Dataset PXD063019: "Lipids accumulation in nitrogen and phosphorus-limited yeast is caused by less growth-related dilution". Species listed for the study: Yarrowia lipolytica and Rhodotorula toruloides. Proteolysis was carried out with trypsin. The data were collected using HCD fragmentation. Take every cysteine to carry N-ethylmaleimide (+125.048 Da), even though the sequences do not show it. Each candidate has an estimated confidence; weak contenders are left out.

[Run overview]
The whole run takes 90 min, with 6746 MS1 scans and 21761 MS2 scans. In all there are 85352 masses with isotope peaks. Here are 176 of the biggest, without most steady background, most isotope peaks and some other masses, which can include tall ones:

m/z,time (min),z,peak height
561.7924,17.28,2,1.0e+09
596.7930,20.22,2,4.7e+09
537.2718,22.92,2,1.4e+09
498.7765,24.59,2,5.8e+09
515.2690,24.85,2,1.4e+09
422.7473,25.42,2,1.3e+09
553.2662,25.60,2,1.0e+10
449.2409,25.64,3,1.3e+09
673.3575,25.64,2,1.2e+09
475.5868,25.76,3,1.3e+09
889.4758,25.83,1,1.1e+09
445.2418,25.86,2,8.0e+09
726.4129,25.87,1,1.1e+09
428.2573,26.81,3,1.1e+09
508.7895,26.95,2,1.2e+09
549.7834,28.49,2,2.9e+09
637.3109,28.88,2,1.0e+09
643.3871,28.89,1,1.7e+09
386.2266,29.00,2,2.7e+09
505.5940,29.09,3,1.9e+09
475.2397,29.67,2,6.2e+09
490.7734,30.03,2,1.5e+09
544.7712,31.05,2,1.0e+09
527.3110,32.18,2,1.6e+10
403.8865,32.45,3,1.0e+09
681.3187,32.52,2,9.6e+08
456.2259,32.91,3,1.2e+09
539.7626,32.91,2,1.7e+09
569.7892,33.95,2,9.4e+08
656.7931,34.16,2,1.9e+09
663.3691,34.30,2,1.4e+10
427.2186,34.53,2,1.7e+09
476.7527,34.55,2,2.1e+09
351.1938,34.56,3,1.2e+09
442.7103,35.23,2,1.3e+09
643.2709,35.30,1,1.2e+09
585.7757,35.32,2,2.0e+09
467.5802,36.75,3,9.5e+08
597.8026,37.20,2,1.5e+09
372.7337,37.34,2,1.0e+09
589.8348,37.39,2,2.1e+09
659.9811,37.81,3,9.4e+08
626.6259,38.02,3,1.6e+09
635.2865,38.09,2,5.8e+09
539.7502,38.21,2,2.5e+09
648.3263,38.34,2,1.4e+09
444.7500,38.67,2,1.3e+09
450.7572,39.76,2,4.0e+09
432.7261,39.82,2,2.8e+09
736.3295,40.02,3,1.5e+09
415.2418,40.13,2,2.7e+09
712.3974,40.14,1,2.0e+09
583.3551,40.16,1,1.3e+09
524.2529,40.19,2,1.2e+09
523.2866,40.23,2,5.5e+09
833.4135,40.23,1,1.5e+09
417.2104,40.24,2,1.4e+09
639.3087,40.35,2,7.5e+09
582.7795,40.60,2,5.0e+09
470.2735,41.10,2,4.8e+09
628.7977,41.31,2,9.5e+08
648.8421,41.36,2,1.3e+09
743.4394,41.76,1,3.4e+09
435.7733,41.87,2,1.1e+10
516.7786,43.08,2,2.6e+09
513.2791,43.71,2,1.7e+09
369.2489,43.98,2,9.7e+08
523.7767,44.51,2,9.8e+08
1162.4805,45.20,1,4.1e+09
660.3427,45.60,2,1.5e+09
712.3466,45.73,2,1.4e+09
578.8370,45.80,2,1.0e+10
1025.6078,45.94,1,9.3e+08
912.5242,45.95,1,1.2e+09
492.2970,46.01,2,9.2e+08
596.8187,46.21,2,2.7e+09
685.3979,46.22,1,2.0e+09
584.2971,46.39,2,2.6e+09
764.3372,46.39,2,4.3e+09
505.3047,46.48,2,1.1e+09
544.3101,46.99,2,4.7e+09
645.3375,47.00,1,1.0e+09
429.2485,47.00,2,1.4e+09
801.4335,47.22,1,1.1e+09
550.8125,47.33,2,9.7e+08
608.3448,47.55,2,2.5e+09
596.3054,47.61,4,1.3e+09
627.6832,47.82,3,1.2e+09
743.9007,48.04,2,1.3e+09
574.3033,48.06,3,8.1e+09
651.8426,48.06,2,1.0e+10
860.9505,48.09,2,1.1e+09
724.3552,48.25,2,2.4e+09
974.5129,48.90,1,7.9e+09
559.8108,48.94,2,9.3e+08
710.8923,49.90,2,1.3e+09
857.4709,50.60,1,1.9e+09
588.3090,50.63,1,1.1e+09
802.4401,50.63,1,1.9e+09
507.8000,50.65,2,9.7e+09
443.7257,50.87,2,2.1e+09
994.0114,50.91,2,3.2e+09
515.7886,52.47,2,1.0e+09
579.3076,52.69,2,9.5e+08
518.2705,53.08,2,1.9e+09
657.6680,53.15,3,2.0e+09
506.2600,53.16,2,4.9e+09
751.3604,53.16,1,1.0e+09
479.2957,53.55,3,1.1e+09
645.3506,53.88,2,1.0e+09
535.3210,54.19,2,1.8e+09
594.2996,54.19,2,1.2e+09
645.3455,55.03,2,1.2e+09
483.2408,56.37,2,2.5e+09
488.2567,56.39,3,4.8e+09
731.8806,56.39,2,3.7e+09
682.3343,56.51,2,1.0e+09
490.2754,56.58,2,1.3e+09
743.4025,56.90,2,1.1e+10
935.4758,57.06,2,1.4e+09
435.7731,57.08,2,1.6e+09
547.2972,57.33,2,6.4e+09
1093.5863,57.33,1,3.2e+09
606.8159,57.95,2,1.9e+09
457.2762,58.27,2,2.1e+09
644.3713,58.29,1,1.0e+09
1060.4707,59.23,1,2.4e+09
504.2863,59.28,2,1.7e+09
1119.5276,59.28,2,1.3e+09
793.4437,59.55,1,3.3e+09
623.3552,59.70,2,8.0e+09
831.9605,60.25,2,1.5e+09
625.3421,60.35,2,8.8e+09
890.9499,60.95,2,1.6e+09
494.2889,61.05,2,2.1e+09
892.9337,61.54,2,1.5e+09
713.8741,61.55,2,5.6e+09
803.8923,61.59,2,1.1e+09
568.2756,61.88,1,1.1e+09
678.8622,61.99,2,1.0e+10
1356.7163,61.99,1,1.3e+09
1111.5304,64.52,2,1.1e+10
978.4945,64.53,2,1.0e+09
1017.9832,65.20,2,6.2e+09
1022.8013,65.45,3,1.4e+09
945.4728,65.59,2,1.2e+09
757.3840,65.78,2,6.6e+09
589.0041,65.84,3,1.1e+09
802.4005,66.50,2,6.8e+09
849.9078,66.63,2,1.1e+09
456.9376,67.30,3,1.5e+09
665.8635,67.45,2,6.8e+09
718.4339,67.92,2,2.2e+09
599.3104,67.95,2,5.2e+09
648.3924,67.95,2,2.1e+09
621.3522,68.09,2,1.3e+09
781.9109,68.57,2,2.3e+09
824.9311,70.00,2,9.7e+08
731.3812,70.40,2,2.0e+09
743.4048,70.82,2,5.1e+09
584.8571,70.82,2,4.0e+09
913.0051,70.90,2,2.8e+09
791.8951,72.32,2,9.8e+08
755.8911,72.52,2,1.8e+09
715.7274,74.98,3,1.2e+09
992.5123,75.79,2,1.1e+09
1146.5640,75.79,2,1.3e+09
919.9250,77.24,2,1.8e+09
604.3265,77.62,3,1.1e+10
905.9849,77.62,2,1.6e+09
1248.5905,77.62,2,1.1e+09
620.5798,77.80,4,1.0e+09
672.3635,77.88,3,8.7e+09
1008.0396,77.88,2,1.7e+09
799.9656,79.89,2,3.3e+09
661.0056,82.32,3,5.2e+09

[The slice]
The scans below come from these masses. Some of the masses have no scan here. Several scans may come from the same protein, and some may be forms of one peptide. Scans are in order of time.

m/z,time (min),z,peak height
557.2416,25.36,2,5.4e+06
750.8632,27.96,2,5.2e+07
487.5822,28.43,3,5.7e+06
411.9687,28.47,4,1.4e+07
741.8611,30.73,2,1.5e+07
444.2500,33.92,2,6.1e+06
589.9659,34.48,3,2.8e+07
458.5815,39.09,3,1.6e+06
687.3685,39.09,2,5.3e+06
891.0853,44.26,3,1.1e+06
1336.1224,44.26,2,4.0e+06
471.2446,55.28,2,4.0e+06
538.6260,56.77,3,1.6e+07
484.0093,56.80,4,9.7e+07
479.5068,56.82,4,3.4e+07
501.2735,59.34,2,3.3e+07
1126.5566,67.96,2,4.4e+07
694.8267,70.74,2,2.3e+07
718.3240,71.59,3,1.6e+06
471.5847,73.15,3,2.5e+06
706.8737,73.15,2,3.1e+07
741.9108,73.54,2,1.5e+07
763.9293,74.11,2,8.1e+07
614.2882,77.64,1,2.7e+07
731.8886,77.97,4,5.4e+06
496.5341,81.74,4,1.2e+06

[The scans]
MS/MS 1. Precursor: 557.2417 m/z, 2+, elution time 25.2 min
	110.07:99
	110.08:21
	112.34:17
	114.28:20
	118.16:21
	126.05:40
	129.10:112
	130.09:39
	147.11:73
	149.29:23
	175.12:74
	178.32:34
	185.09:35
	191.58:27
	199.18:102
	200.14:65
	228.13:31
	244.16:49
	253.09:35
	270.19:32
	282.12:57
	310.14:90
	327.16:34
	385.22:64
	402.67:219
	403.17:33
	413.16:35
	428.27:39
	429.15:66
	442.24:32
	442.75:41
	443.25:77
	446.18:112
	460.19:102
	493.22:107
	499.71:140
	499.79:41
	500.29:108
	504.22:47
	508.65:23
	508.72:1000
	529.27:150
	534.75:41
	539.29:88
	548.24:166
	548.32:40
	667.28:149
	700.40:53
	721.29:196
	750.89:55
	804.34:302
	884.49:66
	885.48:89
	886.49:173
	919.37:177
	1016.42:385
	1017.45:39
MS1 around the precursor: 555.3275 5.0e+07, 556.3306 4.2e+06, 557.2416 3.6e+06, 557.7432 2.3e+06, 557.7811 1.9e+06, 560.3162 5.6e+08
ID: PPDHYTCR - confident, 99%
Protein: Protein similar to CwfJ C-terminus 1-domain containing protein (AAT19DRAFT_15416, A0A2T0A774)
Peak labels: 508.72 = y7++; 1016.42 = y7; 804.34 = y5; 402.67 = y5++; 919.37 = y6; 548.24 = precursor-H2O++; 667.28 = y4; 499.71 = y7-H2O++; 460.19 = y6++; 110.07 = imm H; 310.14 = b3; 175.12 = y1; 253.09 = int. DH

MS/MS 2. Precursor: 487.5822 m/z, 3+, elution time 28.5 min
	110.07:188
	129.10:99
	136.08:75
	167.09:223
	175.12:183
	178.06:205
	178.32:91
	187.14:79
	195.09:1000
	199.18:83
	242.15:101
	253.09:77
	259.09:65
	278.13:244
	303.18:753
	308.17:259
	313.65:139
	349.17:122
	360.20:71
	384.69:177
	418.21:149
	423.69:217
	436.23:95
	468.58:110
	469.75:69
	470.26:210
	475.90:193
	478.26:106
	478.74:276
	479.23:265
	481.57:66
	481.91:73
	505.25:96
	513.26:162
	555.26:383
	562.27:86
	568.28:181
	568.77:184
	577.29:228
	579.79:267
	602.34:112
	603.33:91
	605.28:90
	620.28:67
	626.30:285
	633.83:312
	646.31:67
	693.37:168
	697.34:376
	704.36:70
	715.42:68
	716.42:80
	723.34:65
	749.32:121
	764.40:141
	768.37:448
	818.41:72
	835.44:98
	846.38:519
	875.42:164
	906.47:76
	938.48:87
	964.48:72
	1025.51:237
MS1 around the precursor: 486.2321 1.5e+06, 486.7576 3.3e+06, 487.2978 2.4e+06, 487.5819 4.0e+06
ID: GHIQSGIAAAHDQR - confident, 99%
Protein: Midasin (FGENESH: predicted gene_6.433, A0A0K3CGH4)
Peak labels: 195.09 = b2; 303.18 = y2; 768.37 = y7; 555.26 = y4; 697.34 = y6; 633.83 = y12++; 626.30 = y5; 579.79 = b12++; 308.17 = b3; 278.13 = y4++; 1025.51 = y10; 577.29 = y11++; 167.09 = a2; 110.07 = imm H; 568.77 = y11-NH3++; 175.12 = y1; 568.28 = y11-H2O++; 384.69 = y7++; 693.37 = b7; 513.26 = y10++; 418.21 = y3; 764.40 = b8; 313.65 = y5++; 349.17 = y6++; 468.58 = y13+++; 242.15 = int. IQ; 835.44 = b9; 505.25 = b5-H2O; 436.23 = b4; 938.48 = y9; 562.27 = b6-H2O; 253.09 = int. HD; 906.47 = b10; 481.91 = precursor-NH3+++; 818.41 = b9-NH3; 481.57 = precursor-H2O+++

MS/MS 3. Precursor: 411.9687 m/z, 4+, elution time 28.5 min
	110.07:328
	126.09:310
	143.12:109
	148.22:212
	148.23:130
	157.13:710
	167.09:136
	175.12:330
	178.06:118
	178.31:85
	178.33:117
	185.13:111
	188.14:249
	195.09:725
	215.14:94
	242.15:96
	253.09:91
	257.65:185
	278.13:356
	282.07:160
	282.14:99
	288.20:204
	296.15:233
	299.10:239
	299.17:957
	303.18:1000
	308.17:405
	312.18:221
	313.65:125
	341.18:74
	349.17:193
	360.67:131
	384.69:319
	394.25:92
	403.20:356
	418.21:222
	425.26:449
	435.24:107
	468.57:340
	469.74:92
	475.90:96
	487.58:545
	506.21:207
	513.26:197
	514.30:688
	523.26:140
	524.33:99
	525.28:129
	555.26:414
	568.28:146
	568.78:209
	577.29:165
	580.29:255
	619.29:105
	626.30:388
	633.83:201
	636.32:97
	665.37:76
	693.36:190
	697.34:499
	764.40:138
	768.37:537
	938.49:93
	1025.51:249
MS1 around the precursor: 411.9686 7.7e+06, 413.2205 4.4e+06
Relative to scan 2, the neutral mass is about 184.12 Da heavier. Shared peaks include that scan's y6++, y7, y7++, y10, y10++, y11++, y12++ and y13+++.
ID: ALGHIQSGIAAAHDQR - confident, 99%
Protein: Midasin (FGENESH: predicted gene_6.433, A0A0K3CGH4)
Peak labels: 303.18 = y2; 195.09 = int. GH; 157.13 = a2; 487.58 = y14+++; 768.37 = y7; 697.34 = y6; 555.26 = y4; 308.17 = int. LGH; 626.30 = y5; 278.13 = y4++; 468.57 = y13+++; 175.12 = y1; 110.07 = imm H; 384.69 = y7++; 1025.51 = y10; 418.21 = y3; 568.78 = y11-NH3++; 633.83 = y12++; 513.26 = y10++; 349.17 = y6++; 577.29 = y11++; 568.28 = y11-H2O++; 764.40 = b8; 167.09 = int. GH-CO; 525.28 = y15+++; 313.65 = y5++; 185.13 = b2; 242.15 = b3; 469.74 = y9++; 253.09 = int. HD

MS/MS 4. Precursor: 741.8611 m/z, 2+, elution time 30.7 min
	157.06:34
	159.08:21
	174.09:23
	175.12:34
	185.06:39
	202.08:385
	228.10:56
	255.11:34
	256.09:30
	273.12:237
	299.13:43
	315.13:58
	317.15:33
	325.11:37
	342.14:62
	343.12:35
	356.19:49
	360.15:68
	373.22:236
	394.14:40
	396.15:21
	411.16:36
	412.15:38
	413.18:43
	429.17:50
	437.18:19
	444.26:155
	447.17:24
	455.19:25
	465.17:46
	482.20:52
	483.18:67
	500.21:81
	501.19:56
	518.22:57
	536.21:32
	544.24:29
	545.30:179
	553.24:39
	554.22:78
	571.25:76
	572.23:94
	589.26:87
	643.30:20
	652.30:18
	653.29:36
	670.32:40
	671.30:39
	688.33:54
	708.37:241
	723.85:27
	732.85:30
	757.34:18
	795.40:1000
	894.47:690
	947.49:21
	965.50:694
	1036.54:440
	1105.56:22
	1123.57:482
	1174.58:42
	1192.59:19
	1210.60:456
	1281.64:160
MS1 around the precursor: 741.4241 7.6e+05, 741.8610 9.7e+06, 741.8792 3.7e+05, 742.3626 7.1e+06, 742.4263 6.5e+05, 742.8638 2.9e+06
ID: SNASSAAVSYTAPTR - confident, 99%
Protein: Proteophosphoglycan ppg4 (FGENESH: predicted gene_1.600, A0A0K3C508)
Peak labels: 795.40 = y7; 965.50 = y9; 894.47 = y8; 1123.57 = y11; 1210.60 = y12; 1036.54 = y10; 202.08 = b2; 708.37 = y6; 273.12 = b3; 373.22 = y3; 545.30 = y5; 1281.64 = y13; 444.26 = y4; 572.23 = b7-NH3; 589.26 = b7; 500.21 = b6-H2O; 571.25 = b7-H2O; 360.15 = b4; 342.14 = b4-H2O; 518.22 = b6; 501.19 = b6-NH3; 688.33 = b8; 429.17 = b5-H2O; 356.19 = y3-NH3; 670.32 = b8-H2O; 671.30 = b8-NH3; 185.06 = b2-NH3; 343.12 = b4-NH3; 255.11 = b3-H2O; 175.12 = y1; 317.15 = int. ASSA; 732.85 = precursor-H2O++; 256.09 = b3-NH3; 174.09 = a2; 1105.56 = y11-H2O; 947.49 = y9-H2O; 159.08 = int. AS; 1192.59 = y12-H2O; 757.34 = b9-H2O

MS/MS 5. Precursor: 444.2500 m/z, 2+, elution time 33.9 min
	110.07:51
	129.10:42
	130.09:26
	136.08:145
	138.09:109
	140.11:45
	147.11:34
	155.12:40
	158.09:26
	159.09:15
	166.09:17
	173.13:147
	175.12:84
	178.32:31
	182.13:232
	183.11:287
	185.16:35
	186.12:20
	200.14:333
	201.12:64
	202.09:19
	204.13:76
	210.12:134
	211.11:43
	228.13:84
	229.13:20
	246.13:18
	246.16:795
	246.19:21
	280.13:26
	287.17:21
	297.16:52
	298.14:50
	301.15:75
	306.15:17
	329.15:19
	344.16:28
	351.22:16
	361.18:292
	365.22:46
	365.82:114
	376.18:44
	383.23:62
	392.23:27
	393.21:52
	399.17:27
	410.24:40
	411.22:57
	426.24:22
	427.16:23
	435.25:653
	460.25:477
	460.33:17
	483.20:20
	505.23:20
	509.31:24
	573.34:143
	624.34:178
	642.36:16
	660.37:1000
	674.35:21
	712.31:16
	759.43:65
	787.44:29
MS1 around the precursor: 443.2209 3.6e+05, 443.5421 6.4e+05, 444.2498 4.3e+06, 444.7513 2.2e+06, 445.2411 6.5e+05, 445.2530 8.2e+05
ID: QVSLVDAR - confident, 99%
Protein: Midasin (FGENESH: predicted gene_6.433, A0A0K3CGH4)
Peak labels: 660.37 = y6; 246.16 = y2; 435.25 = precursor-H2O++; 460.25 = y4; 200.14 = a2; 361.18 = y3; 183.11 = int. SL-H2O; 624.34 = b6-H2O; 173.13 = int. SL-CO; 573.34 = y5; 210.12 = b2-H2O; 175.12 = y1; 228.13 = b2; 759.43 = y7; 201.12 = int. SL; 411.22 = b4-NH3; 297.16 = b3-H2O; 298.14 = b3-NH3; 211.11 = b2-NH3; 410.24 = b4-H2O; 344.16 = y3-NH3; 158.09 = y1-NH3; 509.31 = b5-H2O; 287.17 = y5++; 229.13 = y2-NH3; 642.36 = y6-H2O

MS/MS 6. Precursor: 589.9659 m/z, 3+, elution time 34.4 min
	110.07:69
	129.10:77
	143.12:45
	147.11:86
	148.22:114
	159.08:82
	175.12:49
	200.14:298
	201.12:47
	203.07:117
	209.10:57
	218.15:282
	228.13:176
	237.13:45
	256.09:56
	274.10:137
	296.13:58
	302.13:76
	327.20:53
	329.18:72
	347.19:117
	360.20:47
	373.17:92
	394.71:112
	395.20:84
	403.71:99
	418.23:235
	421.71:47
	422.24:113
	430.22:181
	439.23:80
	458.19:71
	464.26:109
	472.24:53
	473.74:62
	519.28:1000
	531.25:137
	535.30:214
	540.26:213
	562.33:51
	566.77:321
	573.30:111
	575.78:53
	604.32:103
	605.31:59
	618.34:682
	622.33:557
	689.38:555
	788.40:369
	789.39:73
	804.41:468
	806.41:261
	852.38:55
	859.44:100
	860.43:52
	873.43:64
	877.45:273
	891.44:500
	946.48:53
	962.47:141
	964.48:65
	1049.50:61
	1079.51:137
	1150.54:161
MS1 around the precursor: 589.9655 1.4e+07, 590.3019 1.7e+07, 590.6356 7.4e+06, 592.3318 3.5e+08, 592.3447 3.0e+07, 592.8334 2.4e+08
ID: NLVHASPSASDAVTAEAK - confident, 99%
Protein: Midasin (FGENESH: predicted gene_6.433, A0A0K3CGH4)
Peak labels: 519.28 = y5; 618.34 = y6; 622.33 = b6; 689.38 = y7; 891.44 = y9; 804.41 = y8; 788.40 = b8-H2O; 566.77 = b12-H2O++; 200.14 = a2; 218.15 = y2; 877.45 = b9; 806.41 = b8; 418.23 = y4; 535.30 = b5; 540.26 = b11++; 430.22 = b9-H2O++; 228.13 = b2; 1150.54 = b12; 962.47 = y10; 1079.51 = b11; 274.10 = int. ASD; 531.25 = b11-H2O++; 347.19 = y3; 203.07 = int. SD; 394.71 = b8-H2O++; 464.26 = b4; 604.32 = b6-H2O; 859.44 = b9-H2O; 403.71 = b8++; 373.17 = int. SDAV; 147.11 = y1; 395.20 = int. VHAS; 159.08 = int. AS; 439.23 = b9++; 129.10 = y1-H2O; 302.13 = int. TAE; 789.39 = b8-NH3; 329.18 = y3-H2O; 458.19 = int. PSASD; 110.07 = imm H; 964.48 = b10; 873.43 = y9-H2O; 473.74 = b10-H2O++; 1049.50 = y11; 605.31 = b6-NH3; 296.13 = int. HAS; 209.10 = int. HA; 256.09 = int. ASD-H2O; 327.20 = b3; 575.78 = b12++; 946.48 = b10-H2O; 860.43 = b9-NH3; 201.12 = y2-NH3; 360.20 = b7++; 237.13 = int. VH

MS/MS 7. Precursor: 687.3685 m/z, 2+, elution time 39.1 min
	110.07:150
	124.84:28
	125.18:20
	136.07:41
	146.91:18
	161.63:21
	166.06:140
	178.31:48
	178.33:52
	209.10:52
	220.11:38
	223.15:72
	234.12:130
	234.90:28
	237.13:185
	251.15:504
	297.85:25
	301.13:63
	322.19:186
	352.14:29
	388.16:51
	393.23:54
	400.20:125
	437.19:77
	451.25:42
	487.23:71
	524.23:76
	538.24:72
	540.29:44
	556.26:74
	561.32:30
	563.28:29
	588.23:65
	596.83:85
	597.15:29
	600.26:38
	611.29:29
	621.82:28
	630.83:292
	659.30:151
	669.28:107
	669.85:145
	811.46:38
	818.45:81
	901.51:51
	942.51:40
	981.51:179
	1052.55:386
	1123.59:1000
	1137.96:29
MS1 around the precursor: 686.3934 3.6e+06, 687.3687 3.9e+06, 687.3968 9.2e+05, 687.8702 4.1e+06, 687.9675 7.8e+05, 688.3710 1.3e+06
ID: LHAAYVRPGGVAY - confident, 99%
Protein: RHTO0S03e03004g1_1 (RHTO0S_03e03004g, A0A061ARV0)
Peak labels: 1123.59 = y11; 251.15 = b2; 1052.55 = y10; 630.83 = y12++; 322.19 = b3; 981.51 = y9; 110.07 = imm H; 596.83 = b12++; 818.45 = y8; 223.15 = a2; 393.23 = b4; 209.10 = int. HA; 136.07 = imm Y; 811.46 = b7; 561.32 = b11++; 563.28 = y6

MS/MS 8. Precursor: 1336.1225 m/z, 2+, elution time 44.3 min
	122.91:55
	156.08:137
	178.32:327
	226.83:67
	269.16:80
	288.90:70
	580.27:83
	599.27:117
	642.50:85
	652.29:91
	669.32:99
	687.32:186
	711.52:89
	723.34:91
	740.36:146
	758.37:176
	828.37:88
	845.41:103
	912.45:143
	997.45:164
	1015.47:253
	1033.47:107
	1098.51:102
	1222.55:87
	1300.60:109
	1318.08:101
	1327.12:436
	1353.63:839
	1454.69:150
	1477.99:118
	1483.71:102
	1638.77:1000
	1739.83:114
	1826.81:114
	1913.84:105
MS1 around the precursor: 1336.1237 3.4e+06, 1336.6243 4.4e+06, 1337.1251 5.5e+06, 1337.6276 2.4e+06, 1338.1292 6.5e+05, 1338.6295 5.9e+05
ID: QVTEGTAASSTPSTPSAADSNQNSILH - probable, 90%
Protein: Midasin (FGENESH: predicted gene_6.433, A0A0K3CGH4)
Peak labels: 1638.77 = y16; 1353.63 = y13; 1327.12 = precursor-H2O++; 1015.47 = b11-H2O; 687.32 = b7; 758.37 = b8; 1454.69 = y14; 740.36 = b8-H2O; 912.45 = y8; 156.08 = y1; 599.27 = b6-NH3; 1739.83 = y17; 1300.60 = b14-H2O; 1033.47 = b11; 845.41 = b9; 1098.51 = y10; 669.32 = b7-H2O; 828.37 = b9-NH3; 1222.55 = y25++; 269.16 = y2

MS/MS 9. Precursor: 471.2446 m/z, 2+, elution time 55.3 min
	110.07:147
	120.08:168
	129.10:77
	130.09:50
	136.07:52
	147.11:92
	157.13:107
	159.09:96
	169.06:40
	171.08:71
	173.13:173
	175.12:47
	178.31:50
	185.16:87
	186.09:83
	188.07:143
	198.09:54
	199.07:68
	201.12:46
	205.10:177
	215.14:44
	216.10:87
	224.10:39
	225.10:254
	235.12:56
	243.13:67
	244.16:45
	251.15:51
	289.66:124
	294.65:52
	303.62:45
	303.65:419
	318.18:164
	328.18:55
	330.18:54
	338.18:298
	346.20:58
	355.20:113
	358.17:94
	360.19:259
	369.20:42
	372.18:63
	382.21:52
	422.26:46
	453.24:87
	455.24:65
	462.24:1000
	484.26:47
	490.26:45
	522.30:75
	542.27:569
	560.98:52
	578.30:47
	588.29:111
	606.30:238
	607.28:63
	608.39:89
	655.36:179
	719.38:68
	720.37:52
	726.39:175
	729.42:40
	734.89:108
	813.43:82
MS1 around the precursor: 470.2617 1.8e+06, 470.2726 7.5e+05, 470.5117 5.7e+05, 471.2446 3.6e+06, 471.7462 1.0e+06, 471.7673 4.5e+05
ID: QSAISHLW - confident, 99%
Protein: Midasin (FGENESH: predicted gene_6.433, A0A0K3CGH4)
Peak labels: 462.24 = precursor-H2O++; 542.27 = y4; 303.65 = b6-H2O++; 338.18 = int. ISH; 360.19 = b7-H2O++; 225.10 = int. SH; 606.30 = b6-H2O; 655.36 = y5; 205.10 = y1; 726.39 = y6; 173.13 = int. IS-CO; 318.18 = y2; 110.07 = imm H; 159.09 = imm W; 216.10 = b2; 813.43 = y7; 199.07 = b2-NH3; 719.38 = b7-H2O; 455.24 = y3; 607.28 = b6-NH3; 328.18 = y5++; 198.09 = b2-H2O; 720.37 = b7-NH3; 382.21 = b4-H2O; 251.15 = int. HL; 201.12 = int. IS; 369.20 = b7++

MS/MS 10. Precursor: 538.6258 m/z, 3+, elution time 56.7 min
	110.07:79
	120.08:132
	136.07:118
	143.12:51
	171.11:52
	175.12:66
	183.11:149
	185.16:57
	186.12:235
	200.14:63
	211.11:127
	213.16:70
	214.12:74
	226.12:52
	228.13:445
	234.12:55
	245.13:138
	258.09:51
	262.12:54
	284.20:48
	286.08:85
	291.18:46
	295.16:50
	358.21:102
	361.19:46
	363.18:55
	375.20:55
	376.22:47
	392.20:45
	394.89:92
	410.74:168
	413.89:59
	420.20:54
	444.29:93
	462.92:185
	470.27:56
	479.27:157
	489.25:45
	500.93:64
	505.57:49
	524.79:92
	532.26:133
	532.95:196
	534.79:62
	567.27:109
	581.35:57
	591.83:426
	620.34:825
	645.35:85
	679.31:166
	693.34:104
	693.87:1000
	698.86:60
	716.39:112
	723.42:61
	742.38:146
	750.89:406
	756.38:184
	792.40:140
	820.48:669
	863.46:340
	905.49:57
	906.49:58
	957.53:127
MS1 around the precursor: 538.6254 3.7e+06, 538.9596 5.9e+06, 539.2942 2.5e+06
ID: LNFGPQHPAAHGVLR - probable, 85% / INFGPQHPAAHGVLR - unlikely, 10%
I/L variants: identical fragment masses.
Protein: RHTO0S03e03004g1_1 (RHTO0S_03e03004g, A0A061ARV0)
Peak labels, taking the likeliest candidate: 693.87 = y13++; 620.34 = y12++; 820.48 = y8; 228.13 = b2; 591.83 = y11++; 750.89 = y14++; 532.95 = precursor-NH3+++; 462.92 = y13+++; 410.74 = y8++; 479.27 = y9++; 742.38 = y14-NH3++; 120.08 = imm F; 211.11 = b2-NH3; 957.53 = y9; 444.29 = y4; 110.07 = imm H; 213.16 = int. VL; 175.12 = y1; 500.93 = y14+++; 200.14 = a2; 534.79 = y10-NH3++; 723.42 = y7; 413.89 = y12+++; 581.35 = y5; 185.16 = int. VL-CO; 234.12 = int. NF-CO; 363.18 = int. PQH; 375.20 = b3; 420.20 = int. GPQH; 262.12 = int. NF; 226.12 = int. PQ; 291.18 = y5++

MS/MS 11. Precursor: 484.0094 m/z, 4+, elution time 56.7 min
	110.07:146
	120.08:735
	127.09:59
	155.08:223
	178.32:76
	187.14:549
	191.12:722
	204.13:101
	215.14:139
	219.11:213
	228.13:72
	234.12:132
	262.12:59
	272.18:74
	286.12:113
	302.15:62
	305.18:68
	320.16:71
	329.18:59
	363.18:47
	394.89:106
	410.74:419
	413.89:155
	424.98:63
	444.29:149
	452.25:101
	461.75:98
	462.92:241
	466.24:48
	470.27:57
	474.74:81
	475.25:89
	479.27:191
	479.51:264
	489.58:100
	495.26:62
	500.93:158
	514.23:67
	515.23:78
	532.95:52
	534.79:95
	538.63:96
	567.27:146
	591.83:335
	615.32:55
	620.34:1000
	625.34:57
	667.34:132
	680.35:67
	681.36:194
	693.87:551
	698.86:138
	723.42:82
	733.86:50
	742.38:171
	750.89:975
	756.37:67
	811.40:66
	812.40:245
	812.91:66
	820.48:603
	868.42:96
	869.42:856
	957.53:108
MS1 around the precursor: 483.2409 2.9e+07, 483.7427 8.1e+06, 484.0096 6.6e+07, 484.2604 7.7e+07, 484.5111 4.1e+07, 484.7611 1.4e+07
Against scan 10, the neutral mass is about 319.15 Da heavier. The peaks in common include that scan's y9++, y11++, y12++, y12+++, y13++, y13+++, y14++ and y14+++.
ID: AFTLNFGPQHPAAHGVLR - probable, 95%
Protein: RHTO0S03e03004g1_1 (RHTO0S_03e03004g, A0A061ARV0)
Peak labels: 620.34 = y12++; 750.89 = y14++; 120.08 = imm F; 191.12 = a2; 820.48 = y8; 693.87 = y13++; 187.14 = int. TL-CO; 410.74 = y8++; 591.83 = y11++; 479.51 = precursor-H2O++++; 462.92 = y13+++; 155.08 = int. GP; 219.11 = b2; 479.27 = y9++; 742.38 = y14-NH3++; 500.93 = y14+++; 413.89 = y12+++; 444.29 = y4; 110.07 = imm H; 215.14 = int. TL; 234.12 = int. NF-CO; 957.53 = y9; 394.89 = y11+++; 538.63 = y15+++; 534.79 = y10-NH3++; 723.42 = y7; 228.13 = int. LN; 320.16 = b3; 302.15 = b3-H2O; 262.12 = int. NF; 127.09 = int. GP-CO; 329.18 = int. TLN; 363.18 = int. PQH

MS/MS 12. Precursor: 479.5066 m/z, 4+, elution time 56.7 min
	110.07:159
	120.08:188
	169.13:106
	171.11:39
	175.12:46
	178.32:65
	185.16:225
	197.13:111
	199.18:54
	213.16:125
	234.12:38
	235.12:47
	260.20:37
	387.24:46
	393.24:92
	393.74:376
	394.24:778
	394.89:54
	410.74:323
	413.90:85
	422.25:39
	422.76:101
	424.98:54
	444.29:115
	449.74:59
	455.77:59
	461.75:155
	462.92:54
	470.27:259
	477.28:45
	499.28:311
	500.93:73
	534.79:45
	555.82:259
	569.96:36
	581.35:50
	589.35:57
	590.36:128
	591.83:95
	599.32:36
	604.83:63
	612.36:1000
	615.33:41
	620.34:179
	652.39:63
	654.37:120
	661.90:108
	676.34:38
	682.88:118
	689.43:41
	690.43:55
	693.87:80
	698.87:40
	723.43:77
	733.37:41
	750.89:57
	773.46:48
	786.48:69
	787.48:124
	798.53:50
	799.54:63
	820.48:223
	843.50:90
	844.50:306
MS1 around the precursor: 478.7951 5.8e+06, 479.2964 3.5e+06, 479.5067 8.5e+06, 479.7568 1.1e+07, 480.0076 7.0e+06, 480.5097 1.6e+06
Relative to scan 11, the neutral mass is about 18.01 Da lighter. Recurring here: that scan's y11++, y11+++, y12++, y12+++, y13++, y13+++, y14++ and y14+++.
ID: AFT(-h2o)LNFGPQHPAAHGVLR - likely, 80% / AFT(-h2o)INFGPQHPAAHGVLR - unlikely, 10%
I/L variants: identical fragment masses.
Protein: RHTO0S03e03004g1_1 (RHTO0S_03e03004g, A0A061ARV0)
Peak labels, taking the likeliest candidate: 410.74 = y8++; 820.48 = y8; 120.08 = imm F; 620.34 = y12++; 110.07 = imm H; 461.75 = y17++++; 444.29 = y4; 591.83 = y11++; 413.90 = y12+++; 693.87 = y13++; 723.43 = y7; 500.93 = y14+++; 652.39 = y6; 750.89 = y14++; 394.89 = y11+++; 424.98 = y16++++; 462.92 = y13+++; 581.35 = y5; 175.12 = y1; 534.79 = y10-NH3++; 615.33 = y17+++; 733.37 = b7; 676.34 = b6

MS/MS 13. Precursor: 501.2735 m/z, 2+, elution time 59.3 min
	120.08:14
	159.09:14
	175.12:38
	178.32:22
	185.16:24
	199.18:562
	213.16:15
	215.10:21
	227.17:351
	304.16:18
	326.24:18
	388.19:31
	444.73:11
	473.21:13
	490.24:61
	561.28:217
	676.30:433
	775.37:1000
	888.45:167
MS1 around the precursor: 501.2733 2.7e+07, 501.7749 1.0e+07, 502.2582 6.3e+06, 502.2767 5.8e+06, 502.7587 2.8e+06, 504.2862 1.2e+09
ID: LLVDAWER - confident, 99%
Protein: Midasin (FGENESH: predicted gene_6.433, A0A0K3CGH4)
Peak labels: 775.37 = y6; 199.18 = a2; 676.30 = y5; 227.17 = b2; 561.28 = y4; 888.45 = y7; 490.24 = y3; 175.12 = y1; 388.19 = y6++; 185.16 = int. LV-CO; 215.10 = int. VD; 304.16 = y2; 326.24 = b3; 213.16 = int. LV; 159.09 = imm W; 473.21 = y3-NH3; 444.73 = y7++

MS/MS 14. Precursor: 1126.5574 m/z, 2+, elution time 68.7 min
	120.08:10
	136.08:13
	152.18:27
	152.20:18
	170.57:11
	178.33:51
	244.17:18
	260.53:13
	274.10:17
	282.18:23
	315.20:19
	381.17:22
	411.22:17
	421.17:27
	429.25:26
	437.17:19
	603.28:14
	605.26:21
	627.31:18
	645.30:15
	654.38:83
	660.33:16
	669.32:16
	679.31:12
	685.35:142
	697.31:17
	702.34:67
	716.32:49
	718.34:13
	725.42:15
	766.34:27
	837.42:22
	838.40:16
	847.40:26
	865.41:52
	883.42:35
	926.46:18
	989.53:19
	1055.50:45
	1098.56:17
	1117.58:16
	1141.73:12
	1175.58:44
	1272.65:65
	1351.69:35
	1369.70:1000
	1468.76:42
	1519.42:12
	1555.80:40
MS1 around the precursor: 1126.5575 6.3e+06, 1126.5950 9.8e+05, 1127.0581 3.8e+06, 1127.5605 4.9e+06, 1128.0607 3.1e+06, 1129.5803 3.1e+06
ID: LFSEGYSVPPGETYAPIEAPK - confident, 99%
Protein: RHTO0S03e03004g1_1 (RHTO0S_03e03004g, A0A061ARV0)
Peak labels: 1369.70 = y13; 685.35 = y13++; 654.38 = y6; 1272.65 = y12; 865.41 = b8-H2O; 1175.58 = y11; 1468.76 = y14; 1555.80 = y15; 883.42 = b8; 1351.69 = y13-H2O; 421.17 = int. FSEG; 766.34 = b7-H2O; 282.18 = int. API; 381.17 = int. PPGE; 989.53 = y9; 437.17 = int. SEGY; 315.20 = y3; 244.17 = y2; 274.10 = int. SEG; 697.31 = b6; 411.22 = int. APIE; 669.32 = a6; 725.42 = y7; 136.08 = imm Y; 679.31 = b6-H2O; 120.08 = imm F

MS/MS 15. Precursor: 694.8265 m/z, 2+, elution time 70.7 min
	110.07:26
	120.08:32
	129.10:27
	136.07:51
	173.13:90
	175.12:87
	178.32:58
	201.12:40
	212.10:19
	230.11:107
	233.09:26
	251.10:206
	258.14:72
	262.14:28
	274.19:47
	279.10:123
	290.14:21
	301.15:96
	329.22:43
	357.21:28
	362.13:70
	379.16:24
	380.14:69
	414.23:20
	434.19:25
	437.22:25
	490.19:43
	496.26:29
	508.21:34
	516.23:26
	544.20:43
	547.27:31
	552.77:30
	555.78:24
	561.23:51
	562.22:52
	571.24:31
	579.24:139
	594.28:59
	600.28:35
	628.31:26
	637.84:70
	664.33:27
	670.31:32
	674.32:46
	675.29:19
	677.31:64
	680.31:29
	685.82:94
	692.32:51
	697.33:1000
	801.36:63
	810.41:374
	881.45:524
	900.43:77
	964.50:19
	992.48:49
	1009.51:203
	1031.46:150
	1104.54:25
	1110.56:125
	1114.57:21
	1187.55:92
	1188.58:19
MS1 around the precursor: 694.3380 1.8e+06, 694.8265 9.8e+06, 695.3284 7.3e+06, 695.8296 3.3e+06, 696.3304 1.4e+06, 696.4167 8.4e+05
ID: N(deam)YTQALPYFDR - confident, 98%
Protein: RHTO0S03e03004g1_1 (RHTO0S_03e03004g, A0A061ARV0)
Peak labels: 697.33 = y5; 881.45 = y7; 810.41 = y6; 251.10 = a2; 1009.51 = y8; 579.24 = b5; 1110.56 = y9; 279.10 = b2; 230.11 = int. TQ; 301.15 = int. TQA; 685.82 = precursor-H2O++; 175.12 = y1; 362.13 = b3-H2O; 380.14 = b3; 562.22 = b5-NH3; 136.07 = imm Y; 692.32 = b6; 561.23 = b5-H2O; 992.48 = y8-NH3; 674.32 = b6-H2O; 490.19 = b4-H2O; 600.28 = y4; 508.21 = b4; 120.08 = imm F; 547.27 = y9-NH3++; 496.26 = y8-H2O++; 680.31 = y5-NH3; 664.33 = a6; 628.31 = y10-H2O++; 437.22 = y3; 555.78 = y9++; 290.14 = y2; 414.23 = int. TQAL; 675.29 = b6-NH3; 212.10 = int. TQ-H2O

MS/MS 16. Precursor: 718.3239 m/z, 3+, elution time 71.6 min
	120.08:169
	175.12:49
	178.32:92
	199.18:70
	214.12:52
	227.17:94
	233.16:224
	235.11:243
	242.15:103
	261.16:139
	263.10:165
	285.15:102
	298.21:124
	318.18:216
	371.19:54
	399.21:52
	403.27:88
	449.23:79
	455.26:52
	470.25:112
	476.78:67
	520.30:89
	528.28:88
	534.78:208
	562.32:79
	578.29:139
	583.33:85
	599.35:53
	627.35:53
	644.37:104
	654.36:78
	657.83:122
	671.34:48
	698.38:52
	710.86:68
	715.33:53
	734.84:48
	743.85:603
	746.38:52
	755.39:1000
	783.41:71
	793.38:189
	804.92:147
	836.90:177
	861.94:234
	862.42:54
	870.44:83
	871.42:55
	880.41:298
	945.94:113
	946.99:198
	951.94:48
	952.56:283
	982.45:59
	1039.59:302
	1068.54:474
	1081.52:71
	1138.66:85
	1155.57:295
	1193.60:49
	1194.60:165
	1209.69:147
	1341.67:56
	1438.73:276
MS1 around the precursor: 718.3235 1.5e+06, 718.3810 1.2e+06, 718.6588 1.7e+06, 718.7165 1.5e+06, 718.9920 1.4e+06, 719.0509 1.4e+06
ID: DFMSSVGDFEHSH(ox)VLSTGGK - possible, 50% / DFMSSVGDFEH(ox)SHVLSTGGK - possible, 50%
These differ only in where the modification sits.
Protein: Midasin (FGENESH: predicted gene_6.433, A0A0K3CGH4)
Peak labels, taking the likeliest candidate: 743.85 = y14++; 880.41 = y17++; 235.11 = a2; 793.38 = y15++; 836.90 = y16++; 120.08 = imm F; 263.10 = b2; 261.16 = y3; 657.83 = y12++; 945.94 = y18++; 562.32 = y6; 449.23 = y5; 399.21 = y8-NH3++; 734.84 = y14-H2O++
Probably mixed in: FLGLNVAPSVSPTSEALASHR/3 at m/z 718.38, with 175.12 = y1; 318.18 = b3; 470.25 = y4; 583.33 = y5; 644.37 = b6; 654.36 = y6; 783.41 = y7; 870.44 = y8; 1068.54 = y10; 1155.57 = y11; 1341.67 = y13; 1438.73 = y14

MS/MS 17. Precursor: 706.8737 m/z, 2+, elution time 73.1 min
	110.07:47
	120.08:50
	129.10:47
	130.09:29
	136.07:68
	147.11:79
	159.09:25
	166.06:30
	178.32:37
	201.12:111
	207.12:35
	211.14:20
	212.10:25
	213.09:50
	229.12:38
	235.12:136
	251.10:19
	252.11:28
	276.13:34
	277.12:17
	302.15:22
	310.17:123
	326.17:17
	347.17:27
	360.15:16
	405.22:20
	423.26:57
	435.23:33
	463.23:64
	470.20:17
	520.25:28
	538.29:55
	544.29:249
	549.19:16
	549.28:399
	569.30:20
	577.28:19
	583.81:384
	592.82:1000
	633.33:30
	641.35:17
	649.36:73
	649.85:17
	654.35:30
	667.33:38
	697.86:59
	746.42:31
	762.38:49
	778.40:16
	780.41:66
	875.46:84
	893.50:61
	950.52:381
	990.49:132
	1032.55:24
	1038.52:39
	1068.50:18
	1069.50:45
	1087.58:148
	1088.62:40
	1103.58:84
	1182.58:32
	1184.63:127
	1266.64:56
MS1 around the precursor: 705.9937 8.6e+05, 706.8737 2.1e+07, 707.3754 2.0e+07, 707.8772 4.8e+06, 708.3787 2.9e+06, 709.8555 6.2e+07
ID: DLPHGLLEDIYK - confident, 99%
Protein: RHTO0S03e03004g1_1 (RHTO0S_03e03004g, A0A061ARV0)
Peak labels: 592.82 = y10++; 583.81 = y10-H2O++; 950.52 = y8; 544.29 = y9++; 1087.58 = y9; 235.12 = int. PH; 990.49 = b9; 1184.63 = y10; 310.17 = y2; 201.12 = a2; 1103.58 = b10; 875.46 = b8; 147.11 = y1; 649.36 = y11++; 136.07 = imm Y; 780.41 = y6; 463.23 = b4; 893.50 = y7; 697.86 = precursor-H2O++; 423.26 = y3; 1266.64 = b11; 538.29 = y4; 129.10 = y1-H2O; 110.07 = imm H; 229.12 = b2; 667.33 = y5; 207.12 = int. PH-CO; 435.23 = a4; 746.42 = b7; 633.33 = b6; 130.09 = y1-NH3; 520.25 = b5; 405.22 = int. LPHG; 211.14 = int. LP; 326.17 = b3

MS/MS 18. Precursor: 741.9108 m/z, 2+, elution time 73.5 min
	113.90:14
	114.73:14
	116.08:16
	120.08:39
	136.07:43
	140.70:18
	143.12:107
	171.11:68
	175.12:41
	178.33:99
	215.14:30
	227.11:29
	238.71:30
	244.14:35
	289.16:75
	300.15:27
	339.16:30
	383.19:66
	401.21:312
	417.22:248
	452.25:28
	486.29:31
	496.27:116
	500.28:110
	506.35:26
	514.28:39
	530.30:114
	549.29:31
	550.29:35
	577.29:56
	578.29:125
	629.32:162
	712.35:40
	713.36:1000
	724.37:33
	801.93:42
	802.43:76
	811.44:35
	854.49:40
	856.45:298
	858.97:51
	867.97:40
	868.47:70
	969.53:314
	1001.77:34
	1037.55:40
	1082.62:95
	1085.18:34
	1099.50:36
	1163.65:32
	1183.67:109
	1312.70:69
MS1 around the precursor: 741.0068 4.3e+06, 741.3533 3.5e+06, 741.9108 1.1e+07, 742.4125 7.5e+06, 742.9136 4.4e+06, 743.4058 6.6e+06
ID: AVETLLNIEVPER - confident, 99%
Protein: RHTO0S03e03004g1_1 (RHTO0S_03e03004g, A0A061ARV0)
Peak labels: 969.53 = y8; 401.21 = b4; 856.45 = y7; 629.32 = y5; 496.27 = b5-H2O; 500.28 = y4; 1183.67 = y10; 143.12 = a2; 1082.62 = b10; 1312.70 = y11; 171.11 = b2; 383.19 = b4-H2O; 175.12 = y1; 854.49 = b8; 514.28 = b5; 486.29 = a5; 215.14 = int. TL; 300.15 = b3

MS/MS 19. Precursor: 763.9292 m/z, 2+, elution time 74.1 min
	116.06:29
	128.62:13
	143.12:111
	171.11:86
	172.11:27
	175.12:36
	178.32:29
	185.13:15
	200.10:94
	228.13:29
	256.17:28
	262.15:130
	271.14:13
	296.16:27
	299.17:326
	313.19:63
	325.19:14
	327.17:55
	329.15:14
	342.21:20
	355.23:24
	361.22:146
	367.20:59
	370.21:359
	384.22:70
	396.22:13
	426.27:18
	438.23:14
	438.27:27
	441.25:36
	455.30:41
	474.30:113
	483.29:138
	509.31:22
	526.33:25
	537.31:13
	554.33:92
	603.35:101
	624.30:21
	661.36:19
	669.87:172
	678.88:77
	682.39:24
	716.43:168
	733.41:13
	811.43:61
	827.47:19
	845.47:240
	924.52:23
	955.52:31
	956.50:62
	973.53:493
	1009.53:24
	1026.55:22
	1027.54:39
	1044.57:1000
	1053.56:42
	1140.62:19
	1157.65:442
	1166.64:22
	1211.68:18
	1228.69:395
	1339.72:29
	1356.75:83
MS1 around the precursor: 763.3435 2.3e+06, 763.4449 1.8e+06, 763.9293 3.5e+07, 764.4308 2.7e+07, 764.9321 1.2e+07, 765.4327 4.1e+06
ID: AVQALAQELEIVSR - confident, 99%
Protein: Midasin (FGENESH: predicted gene_6.433, A0A0K3CGH4)
Peak labels: 1044.57 = y9; 973.53 = y8; 1157.65 = y10; 1228.69 = y11; 370.21 = b4; 299.17 = b3; 845.47 = y7; 669.87 = y12-H2O++; 716.43 = y6; 361.22 = y3; 483.29 = b5; 262.15 = y2; 474.30 = y4; 143.12 = a2; 603.35 = y5; 200.10 = int. QA; 554.33 = b6; 171.11 = b2; 1356.75 = y12; 678.88 = y12++; 384.22 = int. QALA; 313.19 = int. QAL; 956.50 = y8-NH3; 811.43 = b8; 1053.56 = b10; 455.30 = a5; 1027.54 = y9-NH3; 175.12 = y1; 955.52 = y8-H2O; 228.13 = int. VQ; 1339.72 = y12-NH3; 256.17 = int. ALA; 172.11 = int. QA-CO; 526.33 = a6; 682.39 = b7; 924.52 = b9; 1026.55 = y9-H2O; 1166.64 = b11; 342.21 = a4; 827.47 = y7-H2O; 1140.62 = y10-NH3; 185.13 = int. AL; 329.15 = int. AQE; 537.31 = b6-NH3

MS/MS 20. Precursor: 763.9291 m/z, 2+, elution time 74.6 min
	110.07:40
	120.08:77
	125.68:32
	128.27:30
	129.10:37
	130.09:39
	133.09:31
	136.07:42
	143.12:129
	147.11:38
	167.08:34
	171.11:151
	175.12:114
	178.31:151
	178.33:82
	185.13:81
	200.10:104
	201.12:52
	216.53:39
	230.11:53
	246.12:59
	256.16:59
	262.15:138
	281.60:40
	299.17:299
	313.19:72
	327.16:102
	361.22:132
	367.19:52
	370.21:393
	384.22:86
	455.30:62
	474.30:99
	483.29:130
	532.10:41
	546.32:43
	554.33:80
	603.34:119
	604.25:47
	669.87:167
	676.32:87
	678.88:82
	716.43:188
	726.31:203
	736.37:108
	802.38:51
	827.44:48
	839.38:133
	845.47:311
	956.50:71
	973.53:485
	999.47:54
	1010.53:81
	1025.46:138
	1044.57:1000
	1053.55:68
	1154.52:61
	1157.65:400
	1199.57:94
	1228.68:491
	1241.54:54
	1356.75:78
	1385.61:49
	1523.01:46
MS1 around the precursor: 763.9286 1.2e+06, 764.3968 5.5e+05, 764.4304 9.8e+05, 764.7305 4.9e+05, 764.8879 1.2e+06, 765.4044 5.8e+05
Same precursor as scan 19. Shared peaks include that scan's y6, y7, y8, y9, y10, y11, y12 and y12++.
ID: AVQALAQELEIVSR - confident, 99%
Protein: Midasin (FGENESH: predicted gene_6.433, A0A0K3CGH4)
Peak labels: 1044.57 = y9; 1228.68 = y11; 973.53 = y8; 1157.65 = y10; 370.21 = b4; 845.47 = y7; 299.17 = b3; 716.43 = y6; 669.87 = y12-H2O++; 171.11 = b2; 262.15 = y2; 361.22 = y3; 483.29 = b5; 143.12 = a2; 603.34 = y5; 175.12 = y1; 200.10 = int. QA; 474.30 = y4; 384.22 = int. QALA; 678.88 = y12++; 185.13 = int. AL; 554.33 = b6; 1356.75 = y12; 313.19 = int. QAL; 956.50 = y8-NH3; 1053.55 = b10; 455.30 = a5; 256.16 = int. ALA

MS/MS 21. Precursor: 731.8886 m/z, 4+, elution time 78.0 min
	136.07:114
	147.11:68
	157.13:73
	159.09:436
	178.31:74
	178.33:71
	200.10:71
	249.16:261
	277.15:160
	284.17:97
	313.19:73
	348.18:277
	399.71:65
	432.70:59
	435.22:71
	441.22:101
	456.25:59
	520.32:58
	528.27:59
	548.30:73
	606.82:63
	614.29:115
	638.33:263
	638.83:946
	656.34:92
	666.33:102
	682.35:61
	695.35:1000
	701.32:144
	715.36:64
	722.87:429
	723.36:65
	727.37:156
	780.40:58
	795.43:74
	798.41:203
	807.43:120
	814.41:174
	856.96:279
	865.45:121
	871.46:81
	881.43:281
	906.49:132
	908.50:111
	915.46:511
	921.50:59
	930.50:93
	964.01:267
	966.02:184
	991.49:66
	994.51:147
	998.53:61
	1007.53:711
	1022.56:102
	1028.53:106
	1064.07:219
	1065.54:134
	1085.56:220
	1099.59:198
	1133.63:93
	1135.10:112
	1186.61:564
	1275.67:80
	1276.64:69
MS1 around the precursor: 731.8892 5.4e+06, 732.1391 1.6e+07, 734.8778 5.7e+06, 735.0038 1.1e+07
ID: IAQQSGAAALSDVVALHQVALWPANEHK - confident, 99%
Protein: Midasin (FGENESH: predicted gene_6.433, A0A0K3CGH4)
Peak labels: 695.35 = y6; 1007.53 = y18++; 159.09 = imm W; 881.43 = y7; 856.96 = y15++; 348.18 = y6++; 964.01 = y17++; 638.33 = b7-H2O; 1064.07 = y19++; 798.41 = b9; 1099.59 = y20++; 966.02 = b20++; 727.37 = b8; 994.51 = y8; 1065.54 = y9; 906.49 = y16++; 807.43 = y14++; 1135.10 = y21++; 1022.56 = b21++; 441.22 = y7++; 284.17 = y2; 930.50 = b19++; 656.34 = b7; 871.46 = y25+++; 157.13 = a2; 313.19 = b3; 200.10 = y5+++; 147.11 = y1; 715.36 = y12++; 998.53 = b11; 432.70 = y7-NH3++; 528.27 = b5; 921.50 = b19-H2O++; 780.40 = b9-H2O

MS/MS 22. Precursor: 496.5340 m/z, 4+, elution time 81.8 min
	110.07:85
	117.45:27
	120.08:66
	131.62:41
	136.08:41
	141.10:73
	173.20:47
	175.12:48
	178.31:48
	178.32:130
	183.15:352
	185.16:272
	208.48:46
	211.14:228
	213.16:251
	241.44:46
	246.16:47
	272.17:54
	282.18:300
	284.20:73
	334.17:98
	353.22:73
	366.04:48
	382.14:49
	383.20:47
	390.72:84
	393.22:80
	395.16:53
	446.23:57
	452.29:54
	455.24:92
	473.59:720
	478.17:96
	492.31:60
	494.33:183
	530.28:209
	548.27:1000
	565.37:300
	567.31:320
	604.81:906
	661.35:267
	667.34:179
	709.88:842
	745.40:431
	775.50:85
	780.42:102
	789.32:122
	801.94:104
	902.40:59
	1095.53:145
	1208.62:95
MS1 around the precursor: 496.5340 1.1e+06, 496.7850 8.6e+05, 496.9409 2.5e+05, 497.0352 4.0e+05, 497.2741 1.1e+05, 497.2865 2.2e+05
ID: VLAPIAPLLGEEIHHFAR - confident, 99%
Protein: isoleucine--tRNA ligase (FGENESH: predicted gene_7.413, A0A0K3CHQ3)
Peak labels: 548.27 = y9++; 604.81 = y10++; 709.88 = y12++; 473.59 = y12+++; 745.40 = y13++; 183.15 = int. PI-CO; 567.31 = y15+++; 565.37 = b6; 282.18 = int. LAP; 185.16 = a2; 661.35 = y11++; 213.16 = b2; 211.14 = int. PI; 530.28 = y4; 494.33 = b5; 667.34 = y5; 1095.53 = y9; 801.94 = y14++; 780.42 = y6; 334.17 = y5++; 1208.62 = y10; 455.24 = y7++; 110.07 = imm H; 775.50 = b8; 390.72 = y6++; 393.22 = y3; 284.20 = b3; 353.22 = int. APIA; 120.08 = imm F; 446.23 = y7-H2O++; 175.12 = y1; 246.16 = y2

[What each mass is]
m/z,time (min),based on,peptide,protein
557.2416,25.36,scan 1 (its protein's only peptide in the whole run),PPDHYTCR,Protein similar to CwfJ C-terminus 1-domain containing protein (A0A2T0A774) (rests on one peptide)
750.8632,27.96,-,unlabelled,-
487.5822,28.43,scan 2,GHIQSGIAAAHDQR,Midasin (A0A0K3CGH4)
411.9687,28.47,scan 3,ALGHIQSGIAAAHDQR,Midasin (A0A0K3CGH4)
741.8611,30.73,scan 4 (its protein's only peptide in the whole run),SNASSAAVSYTAPTR,Proteophosphoglycan ppg4 (A0A0K3C508) (rests on one peptide)
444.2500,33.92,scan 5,QVSLVDAR,Midasin (A0A0K3CGH4)
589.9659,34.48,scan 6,NLVHASPSASDAVTAEAK,Midasin (A0A0K3CGH4)
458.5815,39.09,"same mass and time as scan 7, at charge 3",LHAAYVRPGGVAY,RHTO0S03e03004g1_1 (A0A061ARV0)
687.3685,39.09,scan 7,LHAAYVRPGGVAY,RHTO0S03e03004g1_1 (A0A061ARV0)
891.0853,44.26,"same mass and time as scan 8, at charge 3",QVTEGTAASSTPSTPSAADSNQNSILH,Midasin (A0A0K3CGH4)
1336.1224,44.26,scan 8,QVTEGTAASSTPSTPSAADSNQNSILH,Midasin (A0A0K3CGH4)
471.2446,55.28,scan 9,QSAISHLW,Midasin (A0A0K3CGH4)
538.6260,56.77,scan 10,LNFGPQHPAAHGVLR,RHTO0S03e03004g1_1 (A0A061ARV0)
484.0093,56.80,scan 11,AFTLNFGPQHPAAHGVLR,RHTO0S03e03004g1_1 (A0A061ARV0)
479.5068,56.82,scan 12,AFT(-h2o)LNFGPQHPAAHGVLR (I or L uncertain),RHTO0S03e03004g1_1 (A0A061ARV0)
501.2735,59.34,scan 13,LLVDAWER,Midasin (A0A0K3CGH4)
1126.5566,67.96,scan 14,LFSEGYSVPPGETYAPIEAPK,RHTO0S03e03004g1_1 (A0A061ARV0)
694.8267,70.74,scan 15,N(deam)YTQALPYFDR,RHTO0S03e03004g1_1 (A0A061ARV0)
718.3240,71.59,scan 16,DFMSSVGDFEHSH(ox)VLSTGGK (site uncertain),Midasin (A0A0K3CGH4)
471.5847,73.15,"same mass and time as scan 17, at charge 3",DLPHGLLEDIYK,RHTO0S03e03004g1_1 (A0A061ARV0)
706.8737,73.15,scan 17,DLPHGLLEDIYK,RHTO0S03e03004g1_1 (A0A061ARV0)
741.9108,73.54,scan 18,AVETLLNIEVPER,RHTO0S03e03004g1_1 (A0A061ARV0)
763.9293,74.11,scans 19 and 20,AVQALAQELEIVSR,Midasin (A0A0K3CGH4)
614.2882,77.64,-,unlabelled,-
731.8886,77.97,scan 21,IAQQSGAAALSDVVALHQVALWPANEHK,Midasin (A0A0K3CGH4)
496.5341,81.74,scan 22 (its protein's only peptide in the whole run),VLAPIAPLLGEEIHHFAR,isoleucine--tRNA ligase (A0A0K3CHQ3) (rests on one peptide)

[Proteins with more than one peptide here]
- Scans 2, 3, 5, 6, 8, 9, 13, 16, 19, 20 and 21: 10 peptides of Midasin (FGENESH: predicted gene_6.433, A0A0K3CGH4). These scans cover residues 496-521, 708-715, 1052-1071, 2656-2663, 2818-2831, 3011-3038, 4102-4117 and 5272-5298 of its 5355 residues.
- Scans 7, 10, 11, 12, 14, 15, 17 and 18: 7 peptides of RHTO0S03e03004g1_1 (RHTO0S_03e03004g, A0A061ARV0). These scans cover residues 93-110, 142-152, 168-180, 236-260 and 398-418 of its 477 residues.